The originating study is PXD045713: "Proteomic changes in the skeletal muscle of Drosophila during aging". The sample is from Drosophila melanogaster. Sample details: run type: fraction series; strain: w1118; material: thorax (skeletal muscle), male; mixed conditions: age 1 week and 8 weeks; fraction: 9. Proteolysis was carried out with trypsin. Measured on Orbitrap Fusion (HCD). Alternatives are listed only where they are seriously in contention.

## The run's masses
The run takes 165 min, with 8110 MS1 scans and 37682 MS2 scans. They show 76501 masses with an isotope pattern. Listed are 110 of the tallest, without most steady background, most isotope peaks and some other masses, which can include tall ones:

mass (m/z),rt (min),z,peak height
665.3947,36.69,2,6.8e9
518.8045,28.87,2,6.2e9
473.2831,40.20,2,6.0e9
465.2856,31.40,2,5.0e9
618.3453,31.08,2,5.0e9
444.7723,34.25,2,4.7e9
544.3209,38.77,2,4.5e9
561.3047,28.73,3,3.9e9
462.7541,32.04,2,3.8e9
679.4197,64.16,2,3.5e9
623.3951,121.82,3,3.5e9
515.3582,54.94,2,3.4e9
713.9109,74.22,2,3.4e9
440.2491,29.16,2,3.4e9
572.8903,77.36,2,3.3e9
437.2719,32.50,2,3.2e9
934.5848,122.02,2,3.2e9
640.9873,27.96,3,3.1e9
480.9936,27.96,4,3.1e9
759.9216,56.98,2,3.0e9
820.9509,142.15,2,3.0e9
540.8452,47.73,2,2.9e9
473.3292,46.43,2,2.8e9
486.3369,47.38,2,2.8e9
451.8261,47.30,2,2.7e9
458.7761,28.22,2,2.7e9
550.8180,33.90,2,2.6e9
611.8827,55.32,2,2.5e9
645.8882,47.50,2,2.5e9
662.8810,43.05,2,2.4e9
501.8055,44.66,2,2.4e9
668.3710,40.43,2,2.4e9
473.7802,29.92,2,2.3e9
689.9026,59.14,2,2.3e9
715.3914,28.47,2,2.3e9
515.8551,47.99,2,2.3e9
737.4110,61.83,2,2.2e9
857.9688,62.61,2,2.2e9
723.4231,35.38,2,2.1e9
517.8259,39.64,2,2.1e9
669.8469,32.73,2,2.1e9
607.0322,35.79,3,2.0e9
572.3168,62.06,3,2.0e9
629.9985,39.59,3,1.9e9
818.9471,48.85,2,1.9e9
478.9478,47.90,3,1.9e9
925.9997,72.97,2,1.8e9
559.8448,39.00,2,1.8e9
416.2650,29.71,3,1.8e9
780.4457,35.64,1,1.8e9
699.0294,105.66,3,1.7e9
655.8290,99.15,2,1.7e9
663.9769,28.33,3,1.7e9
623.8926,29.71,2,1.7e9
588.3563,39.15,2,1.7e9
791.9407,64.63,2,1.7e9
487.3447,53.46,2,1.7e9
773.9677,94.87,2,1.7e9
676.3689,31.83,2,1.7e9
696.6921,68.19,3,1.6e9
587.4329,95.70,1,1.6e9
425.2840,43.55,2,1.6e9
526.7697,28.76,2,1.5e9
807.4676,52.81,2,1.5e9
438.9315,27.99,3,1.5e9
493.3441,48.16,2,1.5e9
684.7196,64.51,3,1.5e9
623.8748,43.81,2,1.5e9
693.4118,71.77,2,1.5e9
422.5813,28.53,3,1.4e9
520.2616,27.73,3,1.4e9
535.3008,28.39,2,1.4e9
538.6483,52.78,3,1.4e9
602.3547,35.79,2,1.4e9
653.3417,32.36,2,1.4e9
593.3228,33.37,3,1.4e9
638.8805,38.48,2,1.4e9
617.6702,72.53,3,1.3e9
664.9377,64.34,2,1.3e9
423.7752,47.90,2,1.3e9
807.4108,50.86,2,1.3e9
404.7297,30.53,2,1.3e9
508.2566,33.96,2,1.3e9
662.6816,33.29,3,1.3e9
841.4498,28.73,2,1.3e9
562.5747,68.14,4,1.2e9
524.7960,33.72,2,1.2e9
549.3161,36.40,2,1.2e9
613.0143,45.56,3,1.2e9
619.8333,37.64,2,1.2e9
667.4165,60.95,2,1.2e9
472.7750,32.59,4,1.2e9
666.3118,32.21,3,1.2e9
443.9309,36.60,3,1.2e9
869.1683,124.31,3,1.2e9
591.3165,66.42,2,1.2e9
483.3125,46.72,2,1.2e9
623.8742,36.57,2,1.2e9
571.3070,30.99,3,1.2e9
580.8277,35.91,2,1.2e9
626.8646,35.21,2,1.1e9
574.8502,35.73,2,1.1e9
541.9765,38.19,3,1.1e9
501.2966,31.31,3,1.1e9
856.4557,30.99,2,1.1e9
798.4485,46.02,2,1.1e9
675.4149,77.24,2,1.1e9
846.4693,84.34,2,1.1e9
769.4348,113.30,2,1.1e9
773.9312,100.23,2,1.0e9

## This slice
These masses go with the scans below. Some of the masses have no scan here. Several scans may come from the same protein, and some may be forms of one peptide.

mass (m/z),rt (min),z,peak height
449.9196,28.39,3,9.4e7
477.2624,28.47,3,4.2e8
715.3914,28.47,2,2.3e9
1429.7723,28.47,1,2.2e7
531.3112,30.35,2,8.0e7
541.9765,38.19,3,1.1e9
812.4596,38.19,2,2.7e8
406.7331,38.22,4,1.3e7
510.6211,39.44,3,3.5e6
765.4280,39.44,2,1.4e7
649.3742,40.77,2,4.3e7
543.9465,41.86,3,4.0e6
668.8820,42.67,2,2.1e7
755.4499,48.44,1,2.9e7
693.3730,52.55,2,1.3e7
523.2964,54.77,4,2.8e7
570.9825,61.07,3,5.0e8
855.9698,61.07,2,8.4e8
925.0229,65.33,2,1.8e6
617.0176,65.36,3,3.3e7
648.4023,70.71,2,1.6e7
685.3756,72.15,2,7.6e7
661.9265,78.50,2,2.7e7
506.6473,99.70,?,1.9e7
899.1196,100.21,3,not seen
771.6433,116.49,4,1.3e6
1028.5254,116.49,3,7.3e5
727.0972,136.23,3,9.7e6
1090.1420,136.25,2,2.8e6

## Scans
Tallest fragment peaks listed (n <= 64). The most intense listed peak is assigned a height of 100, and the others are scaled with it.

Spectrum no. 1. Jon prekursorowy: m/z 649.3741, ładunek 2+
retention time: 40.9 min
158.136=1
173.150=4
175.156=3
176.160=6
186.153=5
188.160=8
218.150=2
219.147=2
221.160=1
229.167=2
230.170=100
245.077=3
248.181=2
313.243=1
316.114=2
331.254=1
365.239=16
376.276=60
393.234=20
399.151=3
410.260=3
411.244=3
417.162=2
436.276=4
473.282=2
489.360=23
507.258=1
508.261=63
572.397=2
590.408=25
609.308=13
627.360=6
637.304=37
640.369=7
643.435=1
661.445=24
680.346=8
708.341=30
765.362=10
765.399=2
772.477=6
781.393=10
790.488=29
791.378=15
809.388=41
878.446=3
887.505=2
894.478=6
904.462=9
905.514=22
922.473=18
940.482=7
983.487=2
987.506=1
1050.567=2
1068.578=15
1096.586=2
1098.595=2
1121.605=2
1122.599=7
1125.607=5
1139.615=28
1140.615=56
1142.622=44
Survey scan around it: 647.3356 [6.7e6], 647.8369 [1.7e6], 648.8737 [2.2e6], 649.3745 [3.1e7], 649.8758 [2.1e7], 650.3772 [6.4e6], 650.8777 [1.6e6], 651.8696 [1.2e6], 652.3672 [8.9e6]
Rank 1: [+229.1629]-YDEATIK[+229.1629] (confident, 99%)
Protein: Uncharacterized protein, isoform A (Dmel\CG7646, Q9VW66)
Peak assignments:
  230.170 whole tag
  508.261 b2
  376.276 y1
  809.388 b5
  637.304 b3
  708.341 b4
  790.488 y5
  590.408 y3
  661.445 y4
  489.360 y2
  905.514 y6
  393.234 b1
  922.473 b6
  365.239 a1
  791.378 b5-H2O
  609.308 a3
  781.393 a5
  904.462 b6-H2O
  680.346 a4
  640.369 p-H2O++
  894.478 a6
  772.477 y5-H2O
  245.077 int(DE)
  417.162 int(DEAT)
  316.114 int(DEA)
  572.397 y3-H2O
  887.505 y6-H2O
  643.435 y4-H2O

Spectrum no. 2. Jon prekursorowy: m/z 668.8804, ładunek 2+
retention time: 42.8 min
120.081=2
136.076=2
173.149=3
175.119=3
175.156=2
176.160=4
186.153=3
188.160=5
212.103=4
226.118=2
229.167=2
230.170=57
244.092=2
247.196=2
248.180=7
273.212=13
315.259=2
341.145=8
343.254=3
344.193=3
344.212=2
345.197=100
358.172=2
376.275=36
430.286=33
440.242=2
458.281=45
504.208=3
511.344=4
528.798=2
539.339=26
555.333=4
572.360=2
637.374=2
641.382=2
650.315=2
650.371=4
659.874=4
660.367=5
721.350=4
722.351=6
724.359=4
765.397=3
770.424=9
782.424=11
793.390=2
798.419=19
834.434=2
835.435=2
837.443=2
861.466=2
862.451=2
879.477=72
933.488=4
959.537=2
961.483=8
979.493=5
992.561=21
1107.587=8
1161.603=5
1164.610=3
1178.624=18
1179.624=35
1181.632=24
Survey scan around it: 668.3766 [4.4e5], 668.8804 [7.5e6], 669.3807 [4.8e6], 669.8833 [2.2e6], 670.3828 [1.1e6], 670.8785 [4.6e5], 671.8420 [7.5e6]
Rank 1: [+229.1629]-DLPNEYK[+229.1629] (leaning, 75%)
Protein: Translation initiation factor eIF2B subunit alpha (eIF2Balpha, Q9VAD4), if the peptide is right
Peak assignments:
  345.197 b1
  879.477 y5
  230.170 whole tag
  458.281 b2
  376.275 y1
  430.286 a2
  539.339 y2
  992.561 y6
  798.419 b5
  782.424 y4
  770.424 a5
  341.145 int(PNE)
  961.483 b6
  660.367 p-NH3++
  212.103 int(PN)
  555.333 b3
  659.874 p-H2O++
  650.371 y3-H2O
  933.488 a6
  765.397 y4-NH3
  504.208 int(PNEY)
  440.242 y5++
  244.092 int(NE)
  861.466 y5-H2O
  862.451 y5-NH3
  136.076 Imm-Y

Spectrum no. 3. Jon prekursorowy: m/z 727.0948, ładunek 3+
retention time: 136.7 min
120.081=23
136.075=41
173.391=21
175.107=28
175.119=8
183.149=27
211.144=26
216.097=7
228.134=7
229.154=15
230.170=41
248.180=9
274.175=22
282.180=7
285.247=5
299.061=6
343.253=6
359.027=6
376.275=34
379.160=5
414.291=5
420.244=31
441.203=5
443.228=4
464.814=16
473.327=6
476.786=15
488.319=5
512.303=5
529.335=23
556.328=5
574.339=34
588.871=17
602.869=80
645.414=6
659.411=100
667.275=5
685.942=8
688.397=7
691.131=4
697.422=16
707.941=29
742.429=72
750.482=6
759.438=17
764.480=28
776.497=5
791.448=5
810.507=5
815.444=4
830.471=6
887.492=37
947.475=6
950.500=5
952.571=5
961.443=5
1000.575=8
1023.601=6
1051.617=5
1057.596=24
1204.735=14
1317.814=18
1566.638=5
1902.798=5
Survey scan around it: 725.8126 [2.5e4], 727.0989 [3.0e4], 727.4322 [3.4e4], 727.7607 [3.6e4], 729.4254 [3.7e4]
Rank 1: [+229.1629]-SGTVPAPLAVGLGAAAELSLR (confident, 99%)
Protein: Cysteine desulfurase, mitochondrial (Nfs1, Q9VKD3)
Peak assignments:
  742.429 b6
  230.170 whole tag
  887.492 y9
  574.339 b4
  1057.596 y11
  759.438 y7
  175.119 y1
  1000.575 y10
  688.397 y6
  228.134 int(AVG)
  282.180 int(APL)
  1023.601 b9
  830.471 y8
  488.319 y4
  952.571 b8
  556.328 b4-H2O

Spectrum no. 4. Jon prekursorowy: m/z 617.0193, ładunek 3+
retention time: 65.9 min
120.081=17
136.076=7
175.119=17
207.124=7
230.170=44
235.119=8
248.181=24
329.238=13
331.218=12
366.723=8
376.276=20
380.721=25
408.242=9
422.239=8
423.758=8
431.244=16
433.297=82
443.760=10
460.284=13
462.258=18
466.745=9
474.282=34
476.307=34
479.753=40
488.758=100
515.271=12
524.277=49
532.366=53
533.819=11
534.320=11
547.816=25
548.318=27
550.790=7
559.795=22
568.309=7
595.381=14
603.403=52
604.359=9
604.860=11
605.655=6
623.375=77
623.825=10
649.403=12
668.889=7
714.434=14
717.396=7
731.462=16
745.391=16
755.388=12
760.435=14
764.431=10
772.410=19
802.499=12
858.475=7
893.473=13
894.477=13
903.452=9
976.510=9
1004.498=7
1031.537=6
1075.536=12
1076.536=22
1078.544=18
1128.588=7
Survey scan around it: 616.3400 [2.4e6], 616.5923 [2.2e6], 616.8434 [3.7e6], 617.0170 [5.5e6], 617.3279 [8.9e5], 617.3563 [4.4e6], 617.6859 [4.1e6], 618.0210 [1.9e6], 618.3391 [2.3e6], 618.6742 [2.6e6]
Rank 1: [+229.1629]-VFFHTDAAQAVGK[+229.1629] (confident, 99%)
Protein: Cysteine desulfurase, mitochondrial (Nfs1, Q9VKD3)
Peak assignments:
  488.758 b6++
  433.297 y2
  623.375 b3
  532.366 y3
  603.403 y4
  524.277 b7++
  230.170 whole tag
  479.753 b6-H2O++
  476.307 b2
  380.721 b4++
  559.795 b8++
  376.276 y1
  120.081 Imm-F
  431.244 b5++
  731.462 y5
  595.381 a3
  714.434 y5-NH3
  760.435 b4
  329.238 b1
  515.271 b7-H2O++
  802.499 y6
  623.825 b9++
  976.510 b6
  422.239 b5-H2O++
  550.790 b8-H2O++
Likely interfering peptide: [+229.1629]-TMPWLNSR/2 at m/z 617.33, with y1 175.119, b2 462.258, b4 745.391, y6 772.410, b5 858.475, y7 903.452

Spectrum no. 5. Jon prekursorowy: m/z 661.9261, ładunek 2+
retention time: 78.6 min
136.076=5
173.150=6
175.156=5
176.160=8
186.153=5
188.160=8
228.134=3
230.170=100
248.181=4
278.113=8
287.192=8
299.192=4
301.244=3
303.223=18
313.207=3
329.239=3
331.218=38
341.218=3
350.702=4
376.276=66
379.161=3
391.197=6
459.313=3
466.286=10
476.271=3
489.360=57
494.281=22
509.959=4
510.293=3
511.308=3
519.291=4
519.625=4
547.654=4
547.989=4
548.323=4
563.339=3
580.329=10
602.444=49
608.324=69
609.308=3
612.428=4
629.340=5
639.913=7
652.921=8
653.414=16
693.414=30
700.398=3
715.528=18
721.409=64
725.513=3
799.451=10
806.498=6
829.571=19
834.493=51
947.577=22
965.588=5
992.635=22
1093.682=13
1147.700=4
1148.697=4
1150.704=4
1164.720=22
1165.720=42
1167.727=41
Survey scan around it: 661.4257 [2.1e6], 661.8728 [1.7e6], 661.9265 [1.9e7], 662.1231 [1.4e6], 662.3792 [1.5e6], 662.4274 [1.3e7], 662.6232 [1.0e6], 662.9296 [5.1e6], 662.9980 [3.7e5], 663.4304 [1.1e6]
Rank 1: [+229.1629]-TYNIILK[+229.1629] (tentative, 50%); or [+229.1629]-TYNLILK[+229.1629] (tentative, 50%)
The sequence fits with Ile and with Leu.
Protein: cGMP-dependent protein kinase, isozyme 2 forms cD4/T1/T3A/T3B (for, Q03043) (or a close relative)
Peak assignments, taking the likeliest candidate:
  230.170 whole tag
  608.324 b3
  376.276 y1
  721.409 b4
  489.360 y2
  834.493 b5
  602.444 y3
  331.218 b1
  693.414 a4
  992.635 y6
  494.281 b2
  947.577 b6
  829.571 y5
  303.223 a1
  715.528 y4
  653.414 p-NH3++
  580.329 a3
  466.286 a2
  652.921 p-H2O++
  278.113 int(YN)
  391.197 int(YNI)
  806.498 a5
  136.076 Imm-Y
  476.271 b2-H2O
  228.134 int(NI)
  341.218 int(NII)

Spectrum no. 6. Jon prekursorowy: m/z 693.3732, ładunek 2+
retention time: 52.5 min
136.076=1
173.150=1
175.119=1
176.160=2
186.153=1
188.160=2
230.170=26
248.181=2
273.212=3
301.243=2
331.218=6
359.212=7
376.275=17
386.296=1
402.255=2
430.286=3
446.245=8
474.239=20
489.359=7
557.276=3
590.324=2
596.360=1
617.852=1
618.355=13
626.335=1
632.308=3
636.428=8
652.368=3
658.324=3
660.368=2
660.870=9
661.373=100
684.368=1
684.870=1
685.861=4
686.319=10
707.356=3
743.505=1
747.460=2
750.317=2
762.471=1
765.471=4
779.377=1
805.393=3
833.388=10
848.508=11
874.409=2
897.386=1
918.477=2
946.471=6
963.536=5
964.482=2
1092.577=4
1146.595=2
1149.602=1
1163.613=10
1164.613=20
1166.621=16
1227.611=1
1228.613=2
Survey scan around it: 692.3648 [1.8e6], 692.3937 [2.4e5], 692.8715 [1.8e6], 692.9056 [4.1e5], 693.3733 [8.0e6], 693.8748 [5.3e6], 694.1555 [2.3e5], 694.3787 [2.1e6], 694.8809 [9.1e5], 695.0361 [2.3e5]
Rank 1: [+229.1629]-EDM[+15.9949]EFLK[+229.1629] (confident, 99%)
Protein: Uncharacterized protein, isoform A (Dmel\CG7646, Q9VW66)
Peak assignments:
  661.373 p-CH4SO++
  230.170 whole tag
  474.239 b2
  376.275 y1
  848.508 y5-CH4SO
  686.319 b4-CH4SO
  833.388 b5-CH4SO
  446.245 a2
  636.428 y3
  359.212 b1
  489.359 y2
  946.471 b6-CH4SO
  331.218 a1
  963.536 y6-CH4SO
  765.471 y4
  557.276 b3-CH4SO
  747.460 y4-H2O
  750.317 b4
  897.386 b5
  684.870 p-H2O++ isotope
  684.368 p-H2O++

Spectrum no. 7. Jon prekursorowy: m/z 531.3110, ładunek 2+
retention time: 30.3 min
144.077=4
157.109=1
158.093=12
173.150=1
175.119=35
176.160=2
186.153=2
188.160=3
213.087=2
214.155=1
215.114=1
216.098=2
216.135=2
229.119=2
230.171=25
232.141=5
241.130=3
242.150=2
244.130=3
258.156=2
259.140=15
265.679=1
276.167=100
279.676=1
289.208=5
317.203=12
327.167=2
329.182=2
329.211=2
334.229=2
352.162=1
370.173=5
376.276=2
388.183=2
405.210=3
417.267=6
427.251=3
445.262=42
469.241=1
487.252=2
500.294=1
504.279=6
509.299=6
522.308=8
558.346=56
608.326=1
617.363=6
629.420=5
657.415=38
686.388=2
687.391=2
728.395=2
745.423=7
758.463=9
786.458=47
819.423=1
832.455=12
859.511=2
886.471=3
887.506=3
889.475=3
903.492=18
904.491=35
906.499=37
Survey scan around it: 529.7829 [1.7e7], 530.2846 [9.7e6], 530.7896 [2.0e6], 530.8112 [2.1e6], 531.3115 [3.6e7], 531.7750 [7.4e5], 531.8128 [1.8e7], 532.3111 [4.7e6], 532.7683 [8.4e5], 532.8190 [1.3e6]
Rank 1: [+229.1629]-SQIVETR (fairly confident, 95%)
Protein: cGMP-dependent protein kinase, isozyme 2 forms cD4/T1/T3A/T3B (for, Q03043)
Peak assignments:
  276.167 y2
  558.346 b3
  786.458 b5
  445.262 b2
  657.415 b4
  175.119 y1
  230.171 whole tag
  259.140 y2-NH3
  158.093 y1-NH3
  317.203 b1
  758.463 a5
  522.308 p-H2O++
  745.423 y6
  617.363 y5
  504.279 y4
  417.267 a2
  629.420 a4
  289.208 a1
  405.210 y3
  887.506 b6
  244.130 y4-NH3++
  427.251 b2-H2O
  388.183 y3-NH3
  229.119 int(VE)
  258.156 y2-H2O
  487.252 y4-NH3
  859.511 a6
  728.395 y6-NH3
  242.150 int(QI)
  214.155 int(QI-CO)
  157.109 y1-H2O

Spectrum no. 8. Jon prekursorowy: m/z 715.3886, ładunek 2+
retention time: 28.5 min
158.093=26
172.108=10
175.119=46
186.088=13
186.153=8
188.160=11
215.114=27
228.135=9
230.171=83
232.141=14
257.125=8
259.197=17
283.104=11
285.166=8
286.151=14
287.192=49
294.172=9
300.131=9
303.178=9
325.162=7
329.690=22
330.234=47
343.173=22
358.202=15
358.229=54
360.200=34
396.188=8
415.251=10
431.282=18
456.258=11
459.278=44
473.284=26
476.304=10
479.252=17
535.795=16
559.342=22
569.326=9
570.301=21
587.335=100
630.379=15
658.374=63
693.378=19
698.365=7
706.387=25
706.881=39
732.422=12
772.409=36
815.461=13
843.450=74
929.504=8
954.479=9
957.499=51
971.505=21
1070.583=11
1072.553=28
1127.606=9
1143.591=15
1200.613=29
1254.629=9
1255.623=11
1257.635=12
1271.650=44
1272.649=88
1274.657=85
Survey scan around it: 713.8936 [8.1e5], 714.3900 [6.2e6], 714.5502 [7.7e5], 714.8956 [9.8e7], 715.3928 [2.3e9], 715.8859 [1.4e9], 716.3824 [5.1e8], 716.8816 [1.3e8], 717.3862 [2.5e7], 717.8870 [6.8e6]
Rank 1: [+229.1629]-GATQAGQNLGAGR (confident, 99%)
Protein: Muscle-specific protein 20 (Mp20, P14318)
Peak assignments:
  587.335 b4
  230.171 whole tag
  843.450 b7
  658.374 b5
  358.229 b2
  957.499 b8
  287.192 b1
  330.234 a2
  175.119 y1
  459.278 b3
  706.881 p-NH3++
  772.409 y8
  360.200 y4
  1072.553 y11
  215.114 y2-NH3
  473.284 y5
  158.093 y1-NH3
  706.387 p-H2O++
  343.173 y4-NH3
  559.342 a4
  971.505 y10
  431.282 a3
  259.197 a1
  630.379 a5
  1143.591 y12
  232.141 y2
  286.151 y3-NH3
  186.088 int(GQ)
  815.461 a7
  1070.583 b9
  456.258 y5-NH3
  228.135 int(NL)
  303.178 y3
  1127.606 b10
  300.131 int(GQN)
  954.479 y10-NH3
  569.326 b4-H2O
  257.125 int(QAG)
  285.166 y3-H2O
  929.504 a8
  698.365 b6-NH3

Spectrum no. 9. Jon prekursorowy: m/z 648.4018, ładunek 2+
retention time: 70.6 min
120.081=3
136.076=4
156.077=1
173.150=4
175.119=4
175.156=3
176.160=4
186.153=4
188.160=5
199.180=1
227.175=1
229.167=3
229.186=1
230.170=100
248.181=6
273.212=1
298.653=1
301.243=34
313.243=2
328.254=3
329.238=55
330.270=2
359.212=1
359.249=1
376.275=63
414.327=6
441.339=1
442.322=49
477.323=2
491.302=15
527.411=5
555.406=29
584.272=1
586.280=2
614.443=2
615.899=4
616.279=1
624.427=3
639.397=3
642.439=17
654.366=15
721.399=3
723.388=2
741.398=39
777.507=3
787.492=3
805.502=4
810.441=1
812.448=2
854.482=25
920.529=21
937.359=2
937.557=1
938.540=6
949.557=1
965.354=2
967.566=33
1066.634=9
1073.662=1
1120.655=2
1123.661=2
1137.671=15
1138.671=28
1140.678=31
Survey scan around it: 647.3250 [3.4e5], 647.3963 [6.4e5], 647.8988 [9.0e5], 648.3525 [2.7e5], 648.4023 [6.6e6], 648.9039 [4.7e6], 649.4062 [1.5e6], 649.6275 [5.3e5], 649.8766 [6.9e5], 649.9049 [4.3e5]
Rank 1: [+229.1629]-VLLSYDK[+229.1629] (confident, 99%)
Protein: GH25853p (Dmel\CG10132, Q9VIU8)
Peak assignments:
  230.170 whole tag
  376.275 y1
  329.238 b1
  442.322 b2
  741.398 y4
  301.243 a1
  967.566 y6
  555.406 b3
  854.482 y5
  920.529 b6
  642.439 b4
  491.302 y2
  654.366 y3
  414.327 a2
  527.411 a3
  805.502 b5
  136.076 Imm-Y
  787.492 b5-H2O
  624.427 b4-H2O
  639.397 p-H2O++
  777.507 a5
  614.443 a4
  723.388 y4-H2O
  199.180 int(LL-CO)
  949.557 y6-H2O
  359.249 y1-NH3
  227.175 int(LL)

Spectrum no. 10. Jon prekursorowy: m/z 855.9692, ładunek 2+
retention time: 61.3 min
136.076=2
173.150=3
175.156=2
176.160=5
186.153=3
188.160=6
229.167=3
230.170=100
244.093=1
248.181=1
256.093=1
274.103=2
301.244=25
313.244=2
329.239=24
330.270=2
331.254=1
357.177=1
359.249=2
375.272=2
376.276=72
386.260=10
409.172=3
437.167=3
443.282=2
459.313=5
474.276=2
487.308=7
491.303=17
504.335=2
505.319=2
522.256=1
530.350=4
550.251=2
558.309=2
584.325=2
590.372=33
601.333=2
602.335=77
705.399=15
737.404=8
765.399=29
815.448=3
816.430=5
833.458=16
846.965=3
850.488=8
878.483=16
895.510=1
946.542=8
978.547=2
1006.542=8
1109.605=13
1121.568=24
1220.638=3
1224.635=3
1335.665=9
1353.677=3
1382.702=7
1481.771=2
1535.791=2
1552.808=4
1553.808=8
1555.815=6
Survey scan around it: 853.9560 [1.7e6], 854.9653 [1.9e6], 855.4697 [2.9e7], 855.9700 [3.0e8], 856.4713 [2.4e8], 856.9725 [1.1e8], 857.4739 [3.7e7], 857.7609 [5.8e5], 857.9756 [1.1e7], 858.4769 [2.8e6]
Rank 1: [+229.1629]-VGTDYIQDVDK[+229.1629] (confident, 99%)
Protein: GEO09659p1 (Dmel\CG13220, Q6NP72)
Peak assignments:
  230.170 whole tag
  602.335 b4
  376.276 y1
  590.372 y3
  765.399 b5
  301.244 a1
  1121.568 b8
  329.239 b1
  491.303 y2
  878.483 b6
  833.458 y5
  705.399 y4
  1109.605 y7
  386.260 b2
  1335.665 b10
  1006.542 b7
  850.488 a6
  737.404 a5
  946.542 y6
  487.308 b3
  1382.702 y10
  816.430 y5-NH3
  459.313 a3
  1220.638 b9
  846.965 p-H2O++
  815.448 y5-H2O
  437.167 int(GTDY)
  1224.635 y8
  584.325 b4-H2O
  274.103 int(GTD)
  978.547 a7
  136.076 Imm-Y
  474.276 y2-NH3
  359.249 y1-NH3
  357.177 int(IQD)
  244.093 int(QD)
  256.093 int(GTD-H2O)

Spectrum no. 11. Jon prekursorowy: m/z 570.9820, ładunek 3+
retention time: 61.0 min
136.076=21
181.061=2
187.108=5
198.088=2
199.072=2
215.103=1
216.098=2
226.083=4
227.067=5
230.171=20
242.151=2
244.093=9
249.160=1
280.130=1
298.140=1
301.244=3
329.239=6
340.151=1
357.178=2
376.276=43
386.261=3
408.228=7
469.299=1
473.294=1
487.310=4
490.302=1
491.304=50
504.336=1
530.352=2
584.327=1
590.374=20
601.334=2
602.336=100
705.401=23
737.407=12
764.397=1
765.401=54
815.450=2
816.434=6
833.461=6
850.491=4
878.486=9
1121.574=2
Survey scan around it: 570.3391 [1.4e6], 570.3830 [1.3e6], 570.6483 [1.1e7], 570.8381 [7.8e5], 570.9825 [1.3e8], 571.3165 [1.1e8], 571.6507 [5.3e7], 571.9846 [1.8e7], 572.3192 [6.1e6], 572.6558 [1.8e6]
Same neutral mass as scan 10, at another charge and at about the same time. Recurring here: that scan's b5, b6, b8, y1, y2, y3, y4 and y5.
Rank 1: [+229.1629]-VGTDYIQDVDK[+229.1629] (confident, 99%)
Protein: GEO09659p1 (Dmel\CG13220, Q6NP72)
Peak assignments:
  602.336 b4
  765.401 b5
  491.304 y2
  376.276 y1
  705.401 y4
  136.076 Imm-Y
  230.171 whole tag
  590.374 y3
  737.407 a5
  878.486 b6
  244.093 int(QD)
  408.228 y5-H2O++
  816.434 y5-NH3
  833.461 y5
  329.239 b1
  187.108 int(DV-CO)
  850.491 a6
  487.310 b3
  301.244 a1
  386.261 b2
  1121.574 b8
  242.151 int(IQ)
  357.178 int(IQD)
  815.450 y5-H2O
  216.098 int(QD-CO)
  473.294 y2-H2O
  584.327 b4-H2O
  215.103 int(DV)
  469.299 b3-H2O

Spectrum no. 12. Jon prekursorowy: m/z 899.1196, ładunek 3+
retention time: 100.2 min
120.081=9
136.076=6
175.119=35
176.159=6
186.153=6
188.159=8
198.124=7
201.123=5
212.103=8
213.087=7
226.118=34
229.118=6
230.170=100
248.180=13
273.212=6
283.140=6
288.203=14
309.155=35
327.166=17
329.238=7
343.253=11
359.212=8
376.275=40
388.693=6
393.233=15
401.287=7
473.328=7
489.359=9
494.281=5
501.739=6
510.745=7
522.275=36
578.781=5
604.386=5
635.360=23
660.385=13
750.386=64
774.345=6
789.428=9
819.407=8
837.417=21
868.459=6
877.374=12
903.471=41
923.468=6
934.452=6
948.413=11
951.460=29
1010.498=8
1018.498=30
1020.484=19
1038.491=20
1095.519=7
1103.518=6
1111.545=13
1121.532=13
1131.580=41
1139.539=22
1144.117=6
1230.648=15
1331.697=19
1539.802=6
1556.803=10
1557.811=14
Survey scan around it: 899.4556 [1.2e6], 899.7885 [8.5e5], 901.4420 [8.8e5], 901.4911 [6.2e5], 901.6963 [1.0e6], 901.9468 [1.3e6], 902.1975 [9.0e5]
Rank 1: [+229.1629]-YELDSNSTPQTVLDNEQMLLR (confident, 99%)
Protein: RE33655p (Dmel\CG34141, Q0E9E6)
Peak assignments:
  230.170 whole tag
  750.386 b4
  1131.580 y9
  903.471 y7
  522.275 b2
  309.155 int(TPQ-H2O)
  175.119 y1
  226.118 int(PQ)
  1018.498 y8
  951.460 b6
  635.360 b3
  1139.539 b8
  837.417 b5
  1038.491 b7
  1331.697 y11
  1020.484 b7-H2O
  327.166 int(TPQ)
  1230.648 y10
  393.233 b1
  288.203 y2
  1557.811 y13 isotope
  1111.545 a8
  1121.532 b8-H2O
  660.385 y5
  1556.803 y13
  789.428 y6
  1010.498 a7
  819.407 b5-H2O
  401.287 y3
  198.124 int(PQ-CO)
  923.468 a6
  229.118 int(LD)
  136.076 Imm-Y
  201.123 int(TV)
  494.281 a2

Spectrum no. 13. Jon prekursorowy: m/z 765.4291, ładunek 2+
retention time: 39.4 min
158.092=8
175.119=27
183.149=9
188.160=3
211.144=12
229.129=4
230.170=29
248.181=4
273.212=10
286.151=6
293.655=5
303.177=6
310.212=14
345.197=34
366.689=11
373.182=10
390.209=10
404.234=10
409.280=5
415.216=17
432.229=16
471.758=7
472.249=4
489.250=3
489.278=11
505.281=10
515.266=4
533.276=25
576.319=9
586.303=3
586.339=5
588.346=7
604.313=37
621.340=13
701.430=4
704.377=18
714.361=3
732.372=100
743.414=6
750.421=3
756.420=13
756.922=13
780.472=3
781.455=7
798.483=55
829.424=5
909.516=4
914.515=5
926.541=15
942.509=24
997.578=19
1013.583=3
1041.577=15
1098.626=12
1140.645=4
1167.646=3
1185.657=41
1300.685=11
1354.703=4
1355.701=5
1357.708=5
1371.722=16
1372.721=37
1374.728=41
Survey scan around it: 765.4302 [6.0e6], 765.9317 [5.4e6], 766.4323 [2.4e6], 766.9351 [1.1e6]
Rank 1: [+229.1629]-DSTAQPLVVSGAR (confident, 99%)
Protein: GH25853p (Dmel\CG10132, Q9VIU8)
Peak assignments:
  732.372 b5
  798.483 y8
  1185.657 y12
  604.313 b4
  345.197 b1
  230.170 whole tag
  175.119 y1
  533.276 b3
  942.509 b7
  997.578 y10
  704.377 a5
  432.229 b2
  1041.577 b8
  926.541 y9
  310.212 int(PLV)
  756.922 p-H2O++ isotope
  756.420 p-H2O++
  1098.626 y11
  211.144 int(PL)
  489.278 y5
  373.182 y4-NH3
  505.281 a3
  404.234 a2
  390.209 y4
  576.319 a4
  183.149 int(PL-CO)
  158.092 y1-NH3
  588.346 y6
  781.455 y8-NH3
  303.177 y3
  286.151 y3-NH3
  409.280 int(PLVV)
  914.515 a7
  829.424 b6
  1140.645 b9
  515.266 b3-H2O
  472.249 y5-NH3
  701.430 y7
  909.516 y9-NH3
  229.129 y2-NH3
  586.303 b4-H2O
  1013.583 a8
  714.361 b5-H2O
  1167.646 y12-H2O
  780.472 y8-H2O

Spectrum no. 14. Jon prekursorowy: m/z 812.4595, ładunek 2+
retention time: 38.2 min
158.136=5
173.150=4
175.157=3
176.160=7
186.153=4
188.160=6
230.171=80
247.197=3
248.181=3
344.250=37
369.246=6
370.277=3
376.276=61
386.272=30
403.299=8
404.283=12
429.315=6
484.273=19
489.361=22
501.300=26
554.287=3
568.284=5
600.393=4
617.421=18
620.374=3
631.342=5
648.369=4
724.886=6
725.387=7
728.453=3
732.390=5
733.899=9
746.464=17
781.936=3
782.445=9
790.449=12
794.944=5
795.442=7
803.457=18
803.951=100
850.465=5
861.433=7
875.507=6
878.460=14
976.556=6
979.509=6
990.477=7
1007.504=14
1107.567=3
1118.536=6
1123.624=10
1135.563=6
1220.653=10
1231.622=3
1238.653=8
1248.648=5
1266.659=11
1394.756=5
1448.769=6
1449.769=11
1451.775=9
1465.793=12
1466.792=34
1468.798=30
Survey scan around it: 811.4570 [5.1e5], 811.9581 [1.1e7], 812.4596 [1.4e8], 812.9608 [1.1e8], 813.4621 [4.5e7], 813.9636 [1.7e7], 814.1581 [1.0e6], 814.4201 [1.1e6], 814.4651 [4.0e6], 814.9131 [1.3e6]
Rank 1: [+229.1629]-RDFTEEQLK[+229.1629] (confident, 99%)
Protein: Muscle-specific protein 20 (Mp20, P14318)
Peak assignments:
  803.951 p-NH3++
  230.171 whole tag
  376.276 y1
  386.272 b1
  501.300 b2
  489.361 y2
  484.273 b2-NH3
  803.457 p-H2O++
  617.421 y3
  746.464 y4
  1007.504 b6
  878.460 b5
  1123.624 y7
  1220.653 a8
  1238.653 y8
  861.433 b5-NH3
  990.477 b6-NH3
  1135.563 b7
  1118.536 b7-NH3
  979.509 a6
  976.556 y6
  875.507 y5
  568.284 b7++
  850.465 a5
  732.390 b4-NH3
  631.342 b3-NH3
  1248.648 b8
  600.393 y3-NH3
  648.369 b3
  728.453 y4-H2O
  620.374 a3
  1107.567 a7
  1231.622 b8-NH3

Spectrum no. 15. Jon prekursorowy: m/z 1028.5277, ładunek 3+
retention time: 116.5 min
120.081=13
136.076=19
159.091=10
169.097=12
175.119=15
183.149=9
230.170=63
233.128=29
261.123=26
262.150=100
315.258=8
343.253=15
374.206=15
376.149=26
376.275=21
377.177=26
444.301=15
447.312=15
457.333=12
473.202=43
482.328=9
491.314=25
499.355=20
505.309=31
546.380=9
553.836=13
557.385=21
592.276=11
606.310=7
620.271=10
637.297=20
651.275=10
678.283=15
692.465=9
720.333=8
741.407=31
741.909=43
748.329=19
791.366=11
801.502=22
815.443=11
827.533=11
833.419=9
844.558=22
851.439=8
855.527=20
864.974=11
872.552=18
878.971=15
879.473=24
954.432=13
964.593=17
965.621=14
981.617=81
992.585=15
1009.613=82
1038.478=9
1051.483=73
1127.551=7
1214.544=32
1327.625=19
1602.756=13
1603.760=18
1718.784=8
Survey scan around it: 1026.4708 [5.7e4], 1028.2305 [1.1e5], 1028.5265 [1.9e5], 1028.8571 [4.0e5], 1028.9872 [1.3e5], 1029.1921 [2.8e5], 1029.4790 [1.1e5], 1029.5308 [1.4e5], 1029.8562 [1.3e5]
Rank 1: [+229.1629]-LRPLYHPPYDFQLYPYLWDDSR (confident, 99%)
Protein: IP01061p (BEST:GH12586, Q9VSX2)
Peak assignments:
  262.150 y2
  1009.613 b6
  981.617 a6
  1051.483 y8
  230.170 whole tag
  741.909 b10++ isotope
  473.202 int(PPYD)
  1214.544 y9
  505.309 b6++
  741.407 b10++
  233.128 int(PY-CO)
  377.177 y3
  376.149 int(PYD)
  261.123 int(PY)
  879.473 b12++ isotope
  844.558 a5
  499.355 b2
  855.527 b5-NH3
  1327.625 y10
  136.076 Imm-Y
  748.329 int(PPYDFQ)
  1603.760 y12 isotope
  872.552 b5
  878.971 b12++
  343.253 b1
  678.283 y5
  992.585 b6-NH3
  374.206 int(PLY)
  175.119 y1
  120.081 Imm-F
  553.836 b7++
  1602.756 y12
  954.432 y7
  791.366 y6
  651.275 int(PYDFQ)
  620.271 int(PPYDF)
  159.091 Imm-W
  482.328 b2-NH3
  692.465 b4-NH3
  315.258 a1

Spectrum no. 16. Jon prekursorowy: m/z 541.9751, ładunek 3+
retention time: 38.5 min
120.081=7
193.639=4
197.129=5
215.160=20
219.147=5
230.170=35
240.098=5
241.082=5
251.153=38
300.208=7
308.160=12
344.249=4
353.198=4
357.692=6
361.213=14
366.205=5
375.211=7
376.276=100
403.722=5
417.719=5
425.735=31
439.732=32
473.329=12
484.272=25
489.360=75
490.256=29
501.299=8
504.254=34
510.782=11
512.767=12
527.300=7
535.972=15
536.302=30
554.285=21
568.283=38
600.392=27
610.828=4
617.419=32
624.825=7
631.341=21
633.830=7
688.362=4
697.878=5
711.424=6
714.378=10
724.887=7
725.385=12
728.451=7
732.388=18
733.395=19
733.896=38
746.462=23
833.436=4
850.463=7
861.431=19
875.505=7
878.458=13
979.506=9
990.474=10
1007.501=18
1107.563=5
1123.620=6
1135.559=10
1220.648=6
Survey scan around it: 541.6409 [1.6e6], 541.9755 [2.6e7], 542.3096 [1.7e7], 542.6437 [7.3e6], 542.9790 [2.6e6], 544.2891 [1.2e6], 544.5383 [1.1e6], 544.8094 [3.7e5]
The same neutral mass as scan 14, in a different charge state and at about the same time. The peaks in common include scan 14's b7, b7++, y1, y2, y3, y4, y5 and y7.
Rank 1: [+229.1629]-RDFTEEQLK[+229.1629] (confident, 99%)
Protein: Muscle-specific protein 20 (Mp20, P14318)
Peak assignments:
  376.276 y1
  489.360 y2
  568.283 b7++
  251.153 b2++
  230.170 whole tag
  504.254 b6++
  617.419 y3
  439.732 b5++
  536.302 p-NH3+++
  600.392 y3-NH3
  484.272 b2-NH3
  746.462 y4
  631.341 b3-NH3
  861.431 b5-NH3
  732.388 b4-NH3
  1007.501 b6
  535.972 p-H2O+++
  878.458 b5
  990.474 b6-NH3
  1135.559 b7
  979.506 a6
  501.299 b2
  875.505 y5
  120.081 Imm-F
  375.211 b4++
  850.463 a5
  624.825 b8++
  728.451 y4-H2O
  1123.620 y7
  1107.563 a7
  366.205 b4-H2O++
  610.828 y8-H2O++
  193.639 b1++

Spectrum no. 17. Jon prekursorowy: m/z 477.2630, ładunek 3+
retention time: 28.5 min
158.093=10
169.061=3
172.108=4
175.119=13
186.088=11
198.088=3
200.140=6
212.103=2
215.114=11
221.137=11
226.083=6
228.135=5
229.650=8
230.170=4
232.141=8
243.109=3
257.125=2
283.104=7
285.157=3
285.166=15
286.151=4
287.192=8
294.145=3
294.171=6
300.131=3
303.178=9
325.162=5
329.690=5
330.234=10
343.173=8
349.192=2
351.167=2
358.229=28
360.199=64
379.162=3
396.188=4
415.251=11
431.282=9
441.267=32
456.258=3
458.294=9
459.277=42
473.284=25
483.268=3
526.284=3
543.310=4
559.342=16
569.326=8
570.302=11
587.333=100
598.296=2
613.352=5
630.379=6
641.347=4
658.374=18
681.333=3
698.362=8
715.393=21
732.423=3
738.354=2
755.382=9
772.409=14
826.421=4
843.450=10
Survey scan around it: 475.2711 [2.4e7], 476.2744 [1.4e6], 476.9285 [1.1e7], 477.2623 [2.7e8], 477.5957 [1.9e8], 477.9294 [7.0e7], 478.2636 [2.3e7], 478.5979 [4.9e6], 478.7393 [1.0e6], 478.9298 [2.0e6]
Same neutral mass as scan 8, in a different charge state and at about the same time. The peaks in common include that scan's b5, b7, y1, y2, y3, y4, y5 and y8.
Rank 1: [+229.1629]-GATQAGQNLGAGR (confident, 99%)
Protein: Muscle-specific protein 20 (Mp20, P14318)
Peak assignments:
  587.333 b4
  360.199 y4
  459.277 b3
  441.267 b3-H2O
  358.229 b2
  473.284 y5
  715.393 b6
  658.374 b5
  559.342 a4
  285.166 y3-H2O
  772.409 y8
  175.119 y1
  215.114 y2-NH3
  186.088 int(GQ)
  843.450 b7
  330.234 a2
  158.093 y1-NH3
  303.178 y3
  755.382 y8-NH3
  431.282 a3
  698.362 b6-NH3
  287.192 b1
  343.173 y4-NH3
  232.141 y2
  569.326 b4-H2O
  630.379 a5
  200.140 int(NL-CO)
  228.135 int(NL)
  230.170 whole tag
  641.347 b5-NH3
  286.151 y3-NH3
  826.421 b7-NH3
  300.131 int(GQN)
  243.109 int(QN)
  456.258 y5-NH3
  285.157 int(NLG)
  257.125 int(QAG)

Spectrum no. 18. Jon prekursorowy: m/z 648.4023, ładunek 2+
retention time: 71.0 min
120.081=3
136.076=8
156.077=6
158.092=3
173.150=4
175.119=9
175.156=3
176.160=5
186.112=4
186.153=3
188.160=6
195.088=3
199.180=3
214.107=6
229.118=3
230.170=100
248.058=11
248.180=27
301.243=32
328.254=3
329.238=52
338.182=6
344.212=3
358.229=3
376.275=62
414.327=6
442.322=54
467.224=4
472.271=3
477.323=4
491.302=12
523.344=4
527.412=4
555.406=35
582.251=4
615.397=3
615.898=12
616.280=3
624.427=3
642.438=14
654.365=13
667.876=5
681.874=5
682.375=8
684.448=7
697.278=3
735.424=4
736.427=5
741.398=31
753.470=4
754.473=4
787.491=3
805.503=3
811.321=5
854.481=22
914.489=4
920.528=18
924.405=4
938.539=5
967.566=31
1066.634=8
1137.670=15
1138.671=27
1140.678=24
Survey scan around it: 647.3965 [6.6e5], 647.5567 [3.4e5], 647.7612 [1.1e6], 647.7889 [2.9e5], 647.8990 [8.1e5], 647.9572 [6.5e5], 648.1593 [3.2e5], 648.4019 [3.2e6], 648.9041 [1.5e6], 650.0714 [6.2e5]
The same precursor as scan 9 and at about the same time. Recurring here: that scan's b5, b6, y1, y2, y3, y4, y5 and y6.
Rank 1: [+229.1629]-VLLSYDK[+229.1629] (confident, 99%)
Protein: GH25853p (Dmel\CG10132, Q9VIU8)
Peak assignments:
  230.170 whole tag
  376.275 y1
  442.322 b2
  329.238 b1
  555.406 b3
  301.243 a1
  741.398 y4
  967.566 y6
  854.481 y5
  920.528 b6
  642.438 b4
  654.365 y3
  491.302 y2
  136.076 Imm-Y
  414.327 a2
  527.412 a3
  805.503 b5
  624.427 b4-H2O
  787.491 b5-H2O

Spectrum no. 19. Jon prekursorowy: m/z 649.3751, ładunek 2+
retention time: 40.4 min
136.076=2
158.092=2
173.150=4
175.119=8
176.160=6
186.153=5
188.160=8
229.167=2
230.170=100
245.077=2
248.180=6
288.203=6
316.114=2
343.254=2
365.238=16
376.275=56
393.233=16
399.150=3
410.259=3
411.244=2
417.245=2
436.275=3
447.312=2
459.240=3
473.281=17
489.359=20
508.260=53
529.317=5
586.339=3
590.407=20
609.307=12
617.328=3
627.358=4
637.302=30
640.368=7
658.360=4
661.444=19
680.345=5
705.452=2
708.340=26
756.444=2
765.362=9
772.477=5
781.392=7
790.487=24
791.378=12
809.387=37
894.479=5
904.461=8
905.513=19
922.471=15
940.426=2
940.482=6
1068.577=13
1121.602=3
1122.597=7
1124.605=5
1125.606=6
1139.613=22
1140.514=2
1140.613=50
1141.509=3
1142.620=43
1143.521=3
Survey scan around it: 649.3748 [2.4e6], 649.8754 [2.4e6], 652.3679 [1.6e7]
Same precursor as scan 1. Recurring here: that scan's b5, b6, y1, y2, y3, y4, y5 and y6.
Rank 1: [+229.1629]-YDEATIK[+229.1629] (confident, 99%)
Protein: Uncharacterized protein, isoform A (Dmel\CG7646, Q9VW66)
Peak assignments:
  230.170 whole tag
  376.275 y1
  508.260 b2
  809.387 b5
  637.302 b3
  708.340 b4
  790.487 y5
  489.359 y2
  590.407 y3
  905.513 y6
  661.444 y4
  365.238 a1
  393.233 b1
  922.471 b6
  791.378 b5-H2O
  609.307 a3
  904.461 b6-H2O
  640.368 p-H2O++
  781.392 a5
  894.479 a6
  680.345 a4
  772.477 y5-H2O
  245.077 int(DE)
  316.114 int(DEA)
  136.076 Imm-Y

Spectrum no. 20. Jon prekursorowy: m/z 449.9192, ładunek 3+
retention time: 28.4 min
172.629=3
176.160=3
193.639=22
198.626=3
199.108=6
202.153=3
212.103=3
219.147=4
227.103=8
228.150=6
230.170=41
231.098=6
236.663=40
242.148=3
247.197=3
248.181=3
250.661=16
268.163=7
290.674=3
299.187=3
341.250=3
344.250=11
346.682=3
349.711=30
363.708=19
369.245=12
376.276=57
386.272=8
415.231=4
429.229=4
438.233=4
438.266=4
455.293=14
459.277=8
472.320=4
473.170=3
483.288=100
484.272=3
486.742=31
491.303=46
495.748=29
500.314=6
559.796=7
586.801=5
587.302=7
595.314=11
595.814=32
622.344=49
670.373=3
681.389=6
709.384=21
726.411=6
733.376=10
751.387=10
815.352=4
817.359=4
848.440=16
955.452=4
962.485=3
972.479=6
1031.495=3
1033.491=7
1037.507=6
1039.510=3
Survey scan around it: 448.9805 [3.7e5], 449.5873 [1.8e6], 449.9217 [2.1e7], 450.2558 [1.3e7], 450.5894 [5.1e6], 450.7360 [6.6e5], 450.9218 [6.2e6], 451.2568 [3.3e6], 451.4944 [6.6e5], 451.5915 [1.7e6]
Rank 1: [+229.1629]-RNPEMDK[+229.1629] (confident, 99%)
Protein: Muscle-specific protein 20 (Mp20, P14318)
Peak assignments:
  483.288 b2-NH3
  376.276 y1
  622.344 y3
  491.303 y2
  230.170 whole tag
  486.742 b6++
  193.639 b1++
  709.384 b4-NH3
  363.708 b4++
  250.661 b2++
  848.440 y5
  733.376 y4-H2O
  751.387 y4
  227.103 int(PE)
  386.272 b1
  726.411 b4
  199.108 int(PE-CO)
  972.479 b6
  500.314 b2
  429.229 b5++
  955.452 b6-NH3
  472.320 a2
  242.148 b2-NH3++
  473.170 int(PEMD)
  299.187 b3++
  962.485 y6
  290.674 b3-NH3++
  212.103 int(NP)

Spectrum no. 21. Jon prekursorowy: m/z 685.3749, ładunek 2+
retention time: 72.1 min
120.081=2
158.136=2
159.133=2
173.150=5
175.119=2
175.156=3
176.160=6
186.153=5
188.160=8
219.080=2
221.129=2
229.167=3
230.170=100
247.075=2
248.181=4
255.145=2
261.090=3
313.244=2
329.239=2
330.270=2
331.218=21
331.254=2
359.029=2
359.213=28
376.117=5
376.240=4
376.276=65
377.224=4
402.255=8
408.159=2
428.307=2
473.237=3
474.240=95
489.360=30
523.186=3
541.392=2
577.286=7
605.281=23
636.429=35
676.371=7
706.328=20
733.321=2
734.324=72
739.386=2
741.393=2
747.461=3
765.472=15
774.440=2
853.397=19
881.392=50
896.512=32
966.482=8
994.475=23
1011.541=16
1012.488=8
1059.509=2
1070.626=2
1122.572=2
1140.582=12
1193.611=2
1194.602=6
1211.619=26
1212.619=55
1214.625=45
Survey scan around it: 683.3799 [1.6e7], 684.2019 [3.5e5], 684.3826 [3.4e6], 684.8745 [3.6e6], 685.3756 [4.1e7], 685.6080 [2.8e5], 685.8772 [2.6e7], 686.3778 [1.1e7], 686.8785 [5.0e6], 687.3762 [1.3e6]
Relative to scan 6, the neutral mass is about 16.00 Da lighter. Shared peaks include that scan's b1, b2, y1, y2, y3 and y4. Shifted by that mass: scan 6's b4 to 734.324, b5 to 881.392.
Rank 1: [+229.1629]-EDMEFLK[+229.1629] (confident, 99%)
Protein: Uncharacterized protein, isoform A (Dmel\CG7646, Q9VW66)
Peak assignments:
  230.170 whole tag
  474.240 b2
  734.324 b4
  376.276 y1
  881.392 b5
  636.429 y3
  896.512 y5
  489.360 y2
  359.213 b1
  994.475 b6
  605.281 b3
  331.218 a1
  706.328 a4
  853.397 a5
  1011.541 y6
  765.472 y4
  966.482 a6
  676.371 p-H2O++
  577.286 a3
  376.117 int(DME)
  747.461 y4-H2O
  523.186 int(DMEF)
  261.090 int(ME)
  408.159 int(MEF)
  247.075 int(DM)
  120.081 Imm-F
  219.080 int(DM-CO)

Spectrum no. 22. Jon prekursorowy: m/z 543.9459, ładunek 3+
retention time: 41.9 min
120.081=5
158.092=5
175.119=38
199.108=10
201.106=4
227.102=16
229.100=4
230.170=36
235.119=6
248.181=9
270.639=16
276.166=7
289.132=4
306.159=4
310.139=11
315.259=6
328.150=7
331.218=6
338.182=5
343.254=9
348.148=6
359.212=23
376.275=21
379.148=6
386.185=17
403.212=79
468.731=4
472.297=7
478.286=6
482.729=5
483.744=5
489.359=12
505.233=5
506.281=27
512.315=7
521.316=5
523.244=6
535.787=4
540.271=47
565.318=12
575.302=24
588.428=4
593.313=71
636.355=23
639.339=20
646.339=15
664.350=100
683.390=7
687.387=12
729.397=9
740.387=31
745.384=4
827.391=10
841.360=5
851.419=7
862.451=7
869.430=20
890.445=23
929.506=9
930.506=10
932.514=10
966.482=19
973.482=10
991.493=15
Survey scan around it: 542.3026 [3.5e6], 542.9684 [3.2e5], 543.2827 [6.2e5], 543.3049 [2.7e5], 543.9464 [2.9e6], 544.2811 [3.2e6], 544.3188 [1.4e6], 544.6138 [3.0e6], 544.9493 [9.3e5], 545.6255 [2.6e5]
Rank 1: [+229.1629]-EFSAPETVHPMR (confident, 99%)
Protein: RE33655p (Dmel\CG34141, Q0E9E6)
Peak assignments:
  664.350 b4
  403.212 y3
  593.313 b3
  540.271 y4
  175.119 y1
  230.170 whole tag
  740.387 y6
  506.281 b2
  575.302 b3-H2O
  636.355 a4
  359.212 b1
  890.445 b6
  639.339 y5
  869.430 y7
  966.482 y8
  386.185 y3-NH3
  227.102 int(PE)
  270.639 y4++
  646.339 b4-H2O
  991.493 b7
  565.318 a3
  310.139 int(PET-H2O)
  973.482 b7-H2O
  199.108 int(PE-CO)
  851.419 y7-H2O
  862.451 a6
  328.150 int(PET)
  478.286 a2
  331.218 a1
  523.244 y4-NH3
  235.119 int(HP)
  338.182 int(TVH)
  483.744 y8++
  120.081 Imm-F
  158.092 y1-NH3
  201.106 int(PM-CO)
  289.132 y2-NH3
  306.159 y2
  229.100 int(PM)

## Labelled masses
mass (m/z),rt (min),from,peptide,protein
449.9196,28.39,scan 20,[+229.1629]-RNPEMDK[+229.1629],Mp20
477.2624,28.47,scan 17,[+229.1629]-GATQAGQNLGAGR,Mp20
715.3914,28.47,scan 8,[+229.1629]-GATQAGQNLGAGR,Mp20
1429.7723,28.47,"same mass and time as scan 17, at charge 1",[+229.1629]-GATQAGQNLGAGR,Mp20
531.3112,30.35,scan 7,[+229.1629]-SQIVETR,for
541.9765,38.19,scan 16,[+229.1629]-RDFTEEQLK[+229.1629],Mp20
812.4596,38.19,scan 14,[+229.1629]-RDFTEEQLK[+229.1629],Mp20
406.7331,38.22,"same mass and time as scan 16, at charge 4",[+229.1629]-RDFTEEQLK[+229.1629],Mp20
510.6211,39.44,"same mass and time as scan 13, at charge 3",[+229.1629]-DSTAQPLVVSGAR,GH25853p (Q9VIU8)
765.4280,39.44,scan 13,[+229.1629]-DSTAQPLVVSGAR,GH25853p (Q9VIU8)
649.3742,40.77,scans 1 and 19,[+229.1629]-YDEATIK[+229.1629],"Uncharacterized protein, isoform A (Q9VW66)"
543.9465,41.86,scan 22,[+229.1629]-EFSAPETVHPMR,RE33655p (Q0E9E6)
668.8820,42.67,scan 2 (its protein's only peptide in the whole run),[+229.1629]-DLPNEYK[+229.1629] (uncertain),"eIF2Balpha, if the peptide is right (rests on one peptide)"
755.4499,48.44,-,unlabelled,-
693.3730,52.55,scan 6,[+229.1629]-EDM[+15.9949]EFLK[+229.1629],"Uncharacterized protein, isoform A (Q9VW66)"
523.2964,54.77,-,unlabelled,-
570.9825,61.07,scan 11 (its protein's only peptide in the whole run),[+229.1629]-VGTDYIQDVDK[+229.1629],GEO09659p1 (Q6NP72) (rests on one peptide)
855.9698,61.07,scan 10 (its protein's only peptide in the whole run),[+229.1629]-VGTDYIQDVDK[+229.1629],GEO09659p1 (Q6NP72) (rests on one peptide)
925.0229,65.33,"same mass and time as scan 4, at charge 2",[+229.1629]-VFFHTDAAQAVGK[+229.1629],Nfs1
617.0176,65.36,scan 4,[+229.1629]-VFFHTDAAQAVGK[+229.1629],Nfs1
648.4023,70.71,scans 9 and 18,[+229.1629]-VLLSYDK[+229.1629],GH25853p (Q9VIU8)
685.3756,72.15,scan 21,[+229.1629]-EDMEFLK[+229.1629],"Uncharacterized protein, isoform A (Q9VW66)"
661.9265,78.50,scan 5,[+229.1629]-TYNIILK[+229.1629] (I or L uncertain),for (or a close relative)
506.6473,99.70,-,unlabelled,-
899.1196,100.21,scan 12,[+229.1629]-YELDSNSTPQTVLDNEQMLLR,RE33655p (Q0E9E6)
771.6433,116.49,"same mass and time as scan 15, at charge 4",[+229.1629]-LRPLYHPPYDFQLYPYLWDDSR,IP01061p (Q9VSX2)
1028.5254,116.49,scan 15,[+229.1629]-LRPLYHPPYDFQLYPYLWDDSR,IP01061p (Q9VSX2)
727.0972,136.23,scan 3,[+229.1629]-SGTVPAPLAVGLGAAAELSLR,Nfs1
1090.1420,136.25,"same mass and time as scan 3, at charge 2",[+229.1629]-SGTVPAPLAVGLGAAAELSLR,Nfs1

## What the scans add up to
- Scans 1, 6, 19 and 21: 2 peptides of Uncharacterized protein, isoform A (Dmel\CG7646, Q9VW66). These scans cover residues 13-19 and 24-30 of its 186 residues.
- Scans 3 and 4: 2 peptides of Cysteine desulfurase, mitochondrial (Nfs1, Q9VKD3). These scans cover residues 232-244 and 298-318 of its 462 residues.
- Scans 5 and 7: 2 peptides of cGMP-dependent protein kinase, isozyme 2 forms cD4/T1/T3A/T3B (for, Q03043). These scans cover residues 812-818 and 983-989 of its 1088 residues. 1 of the peptides could also come from a close relative.
- Scans 8, 14, 16, 17 and 20: 3 peptides of Muscle-specific protein 20 (Mp20, P14318). These scans cover residues 15-21, 143-151 and 166-178 of its 184 residues.
- Scans 9, 13 and 18: 2 peptides of GH25853p (Dmel\CG10132, Q9VIU8). These scans cover residues 475-487 and 1269-1275 of its 1361 residues.
- Scans 12 and 22: 2 peptides of RE33655p (Dmel\CG34141, Q0E9E6). These scans cover residues 44-55 and 307-327 of its 755 residues.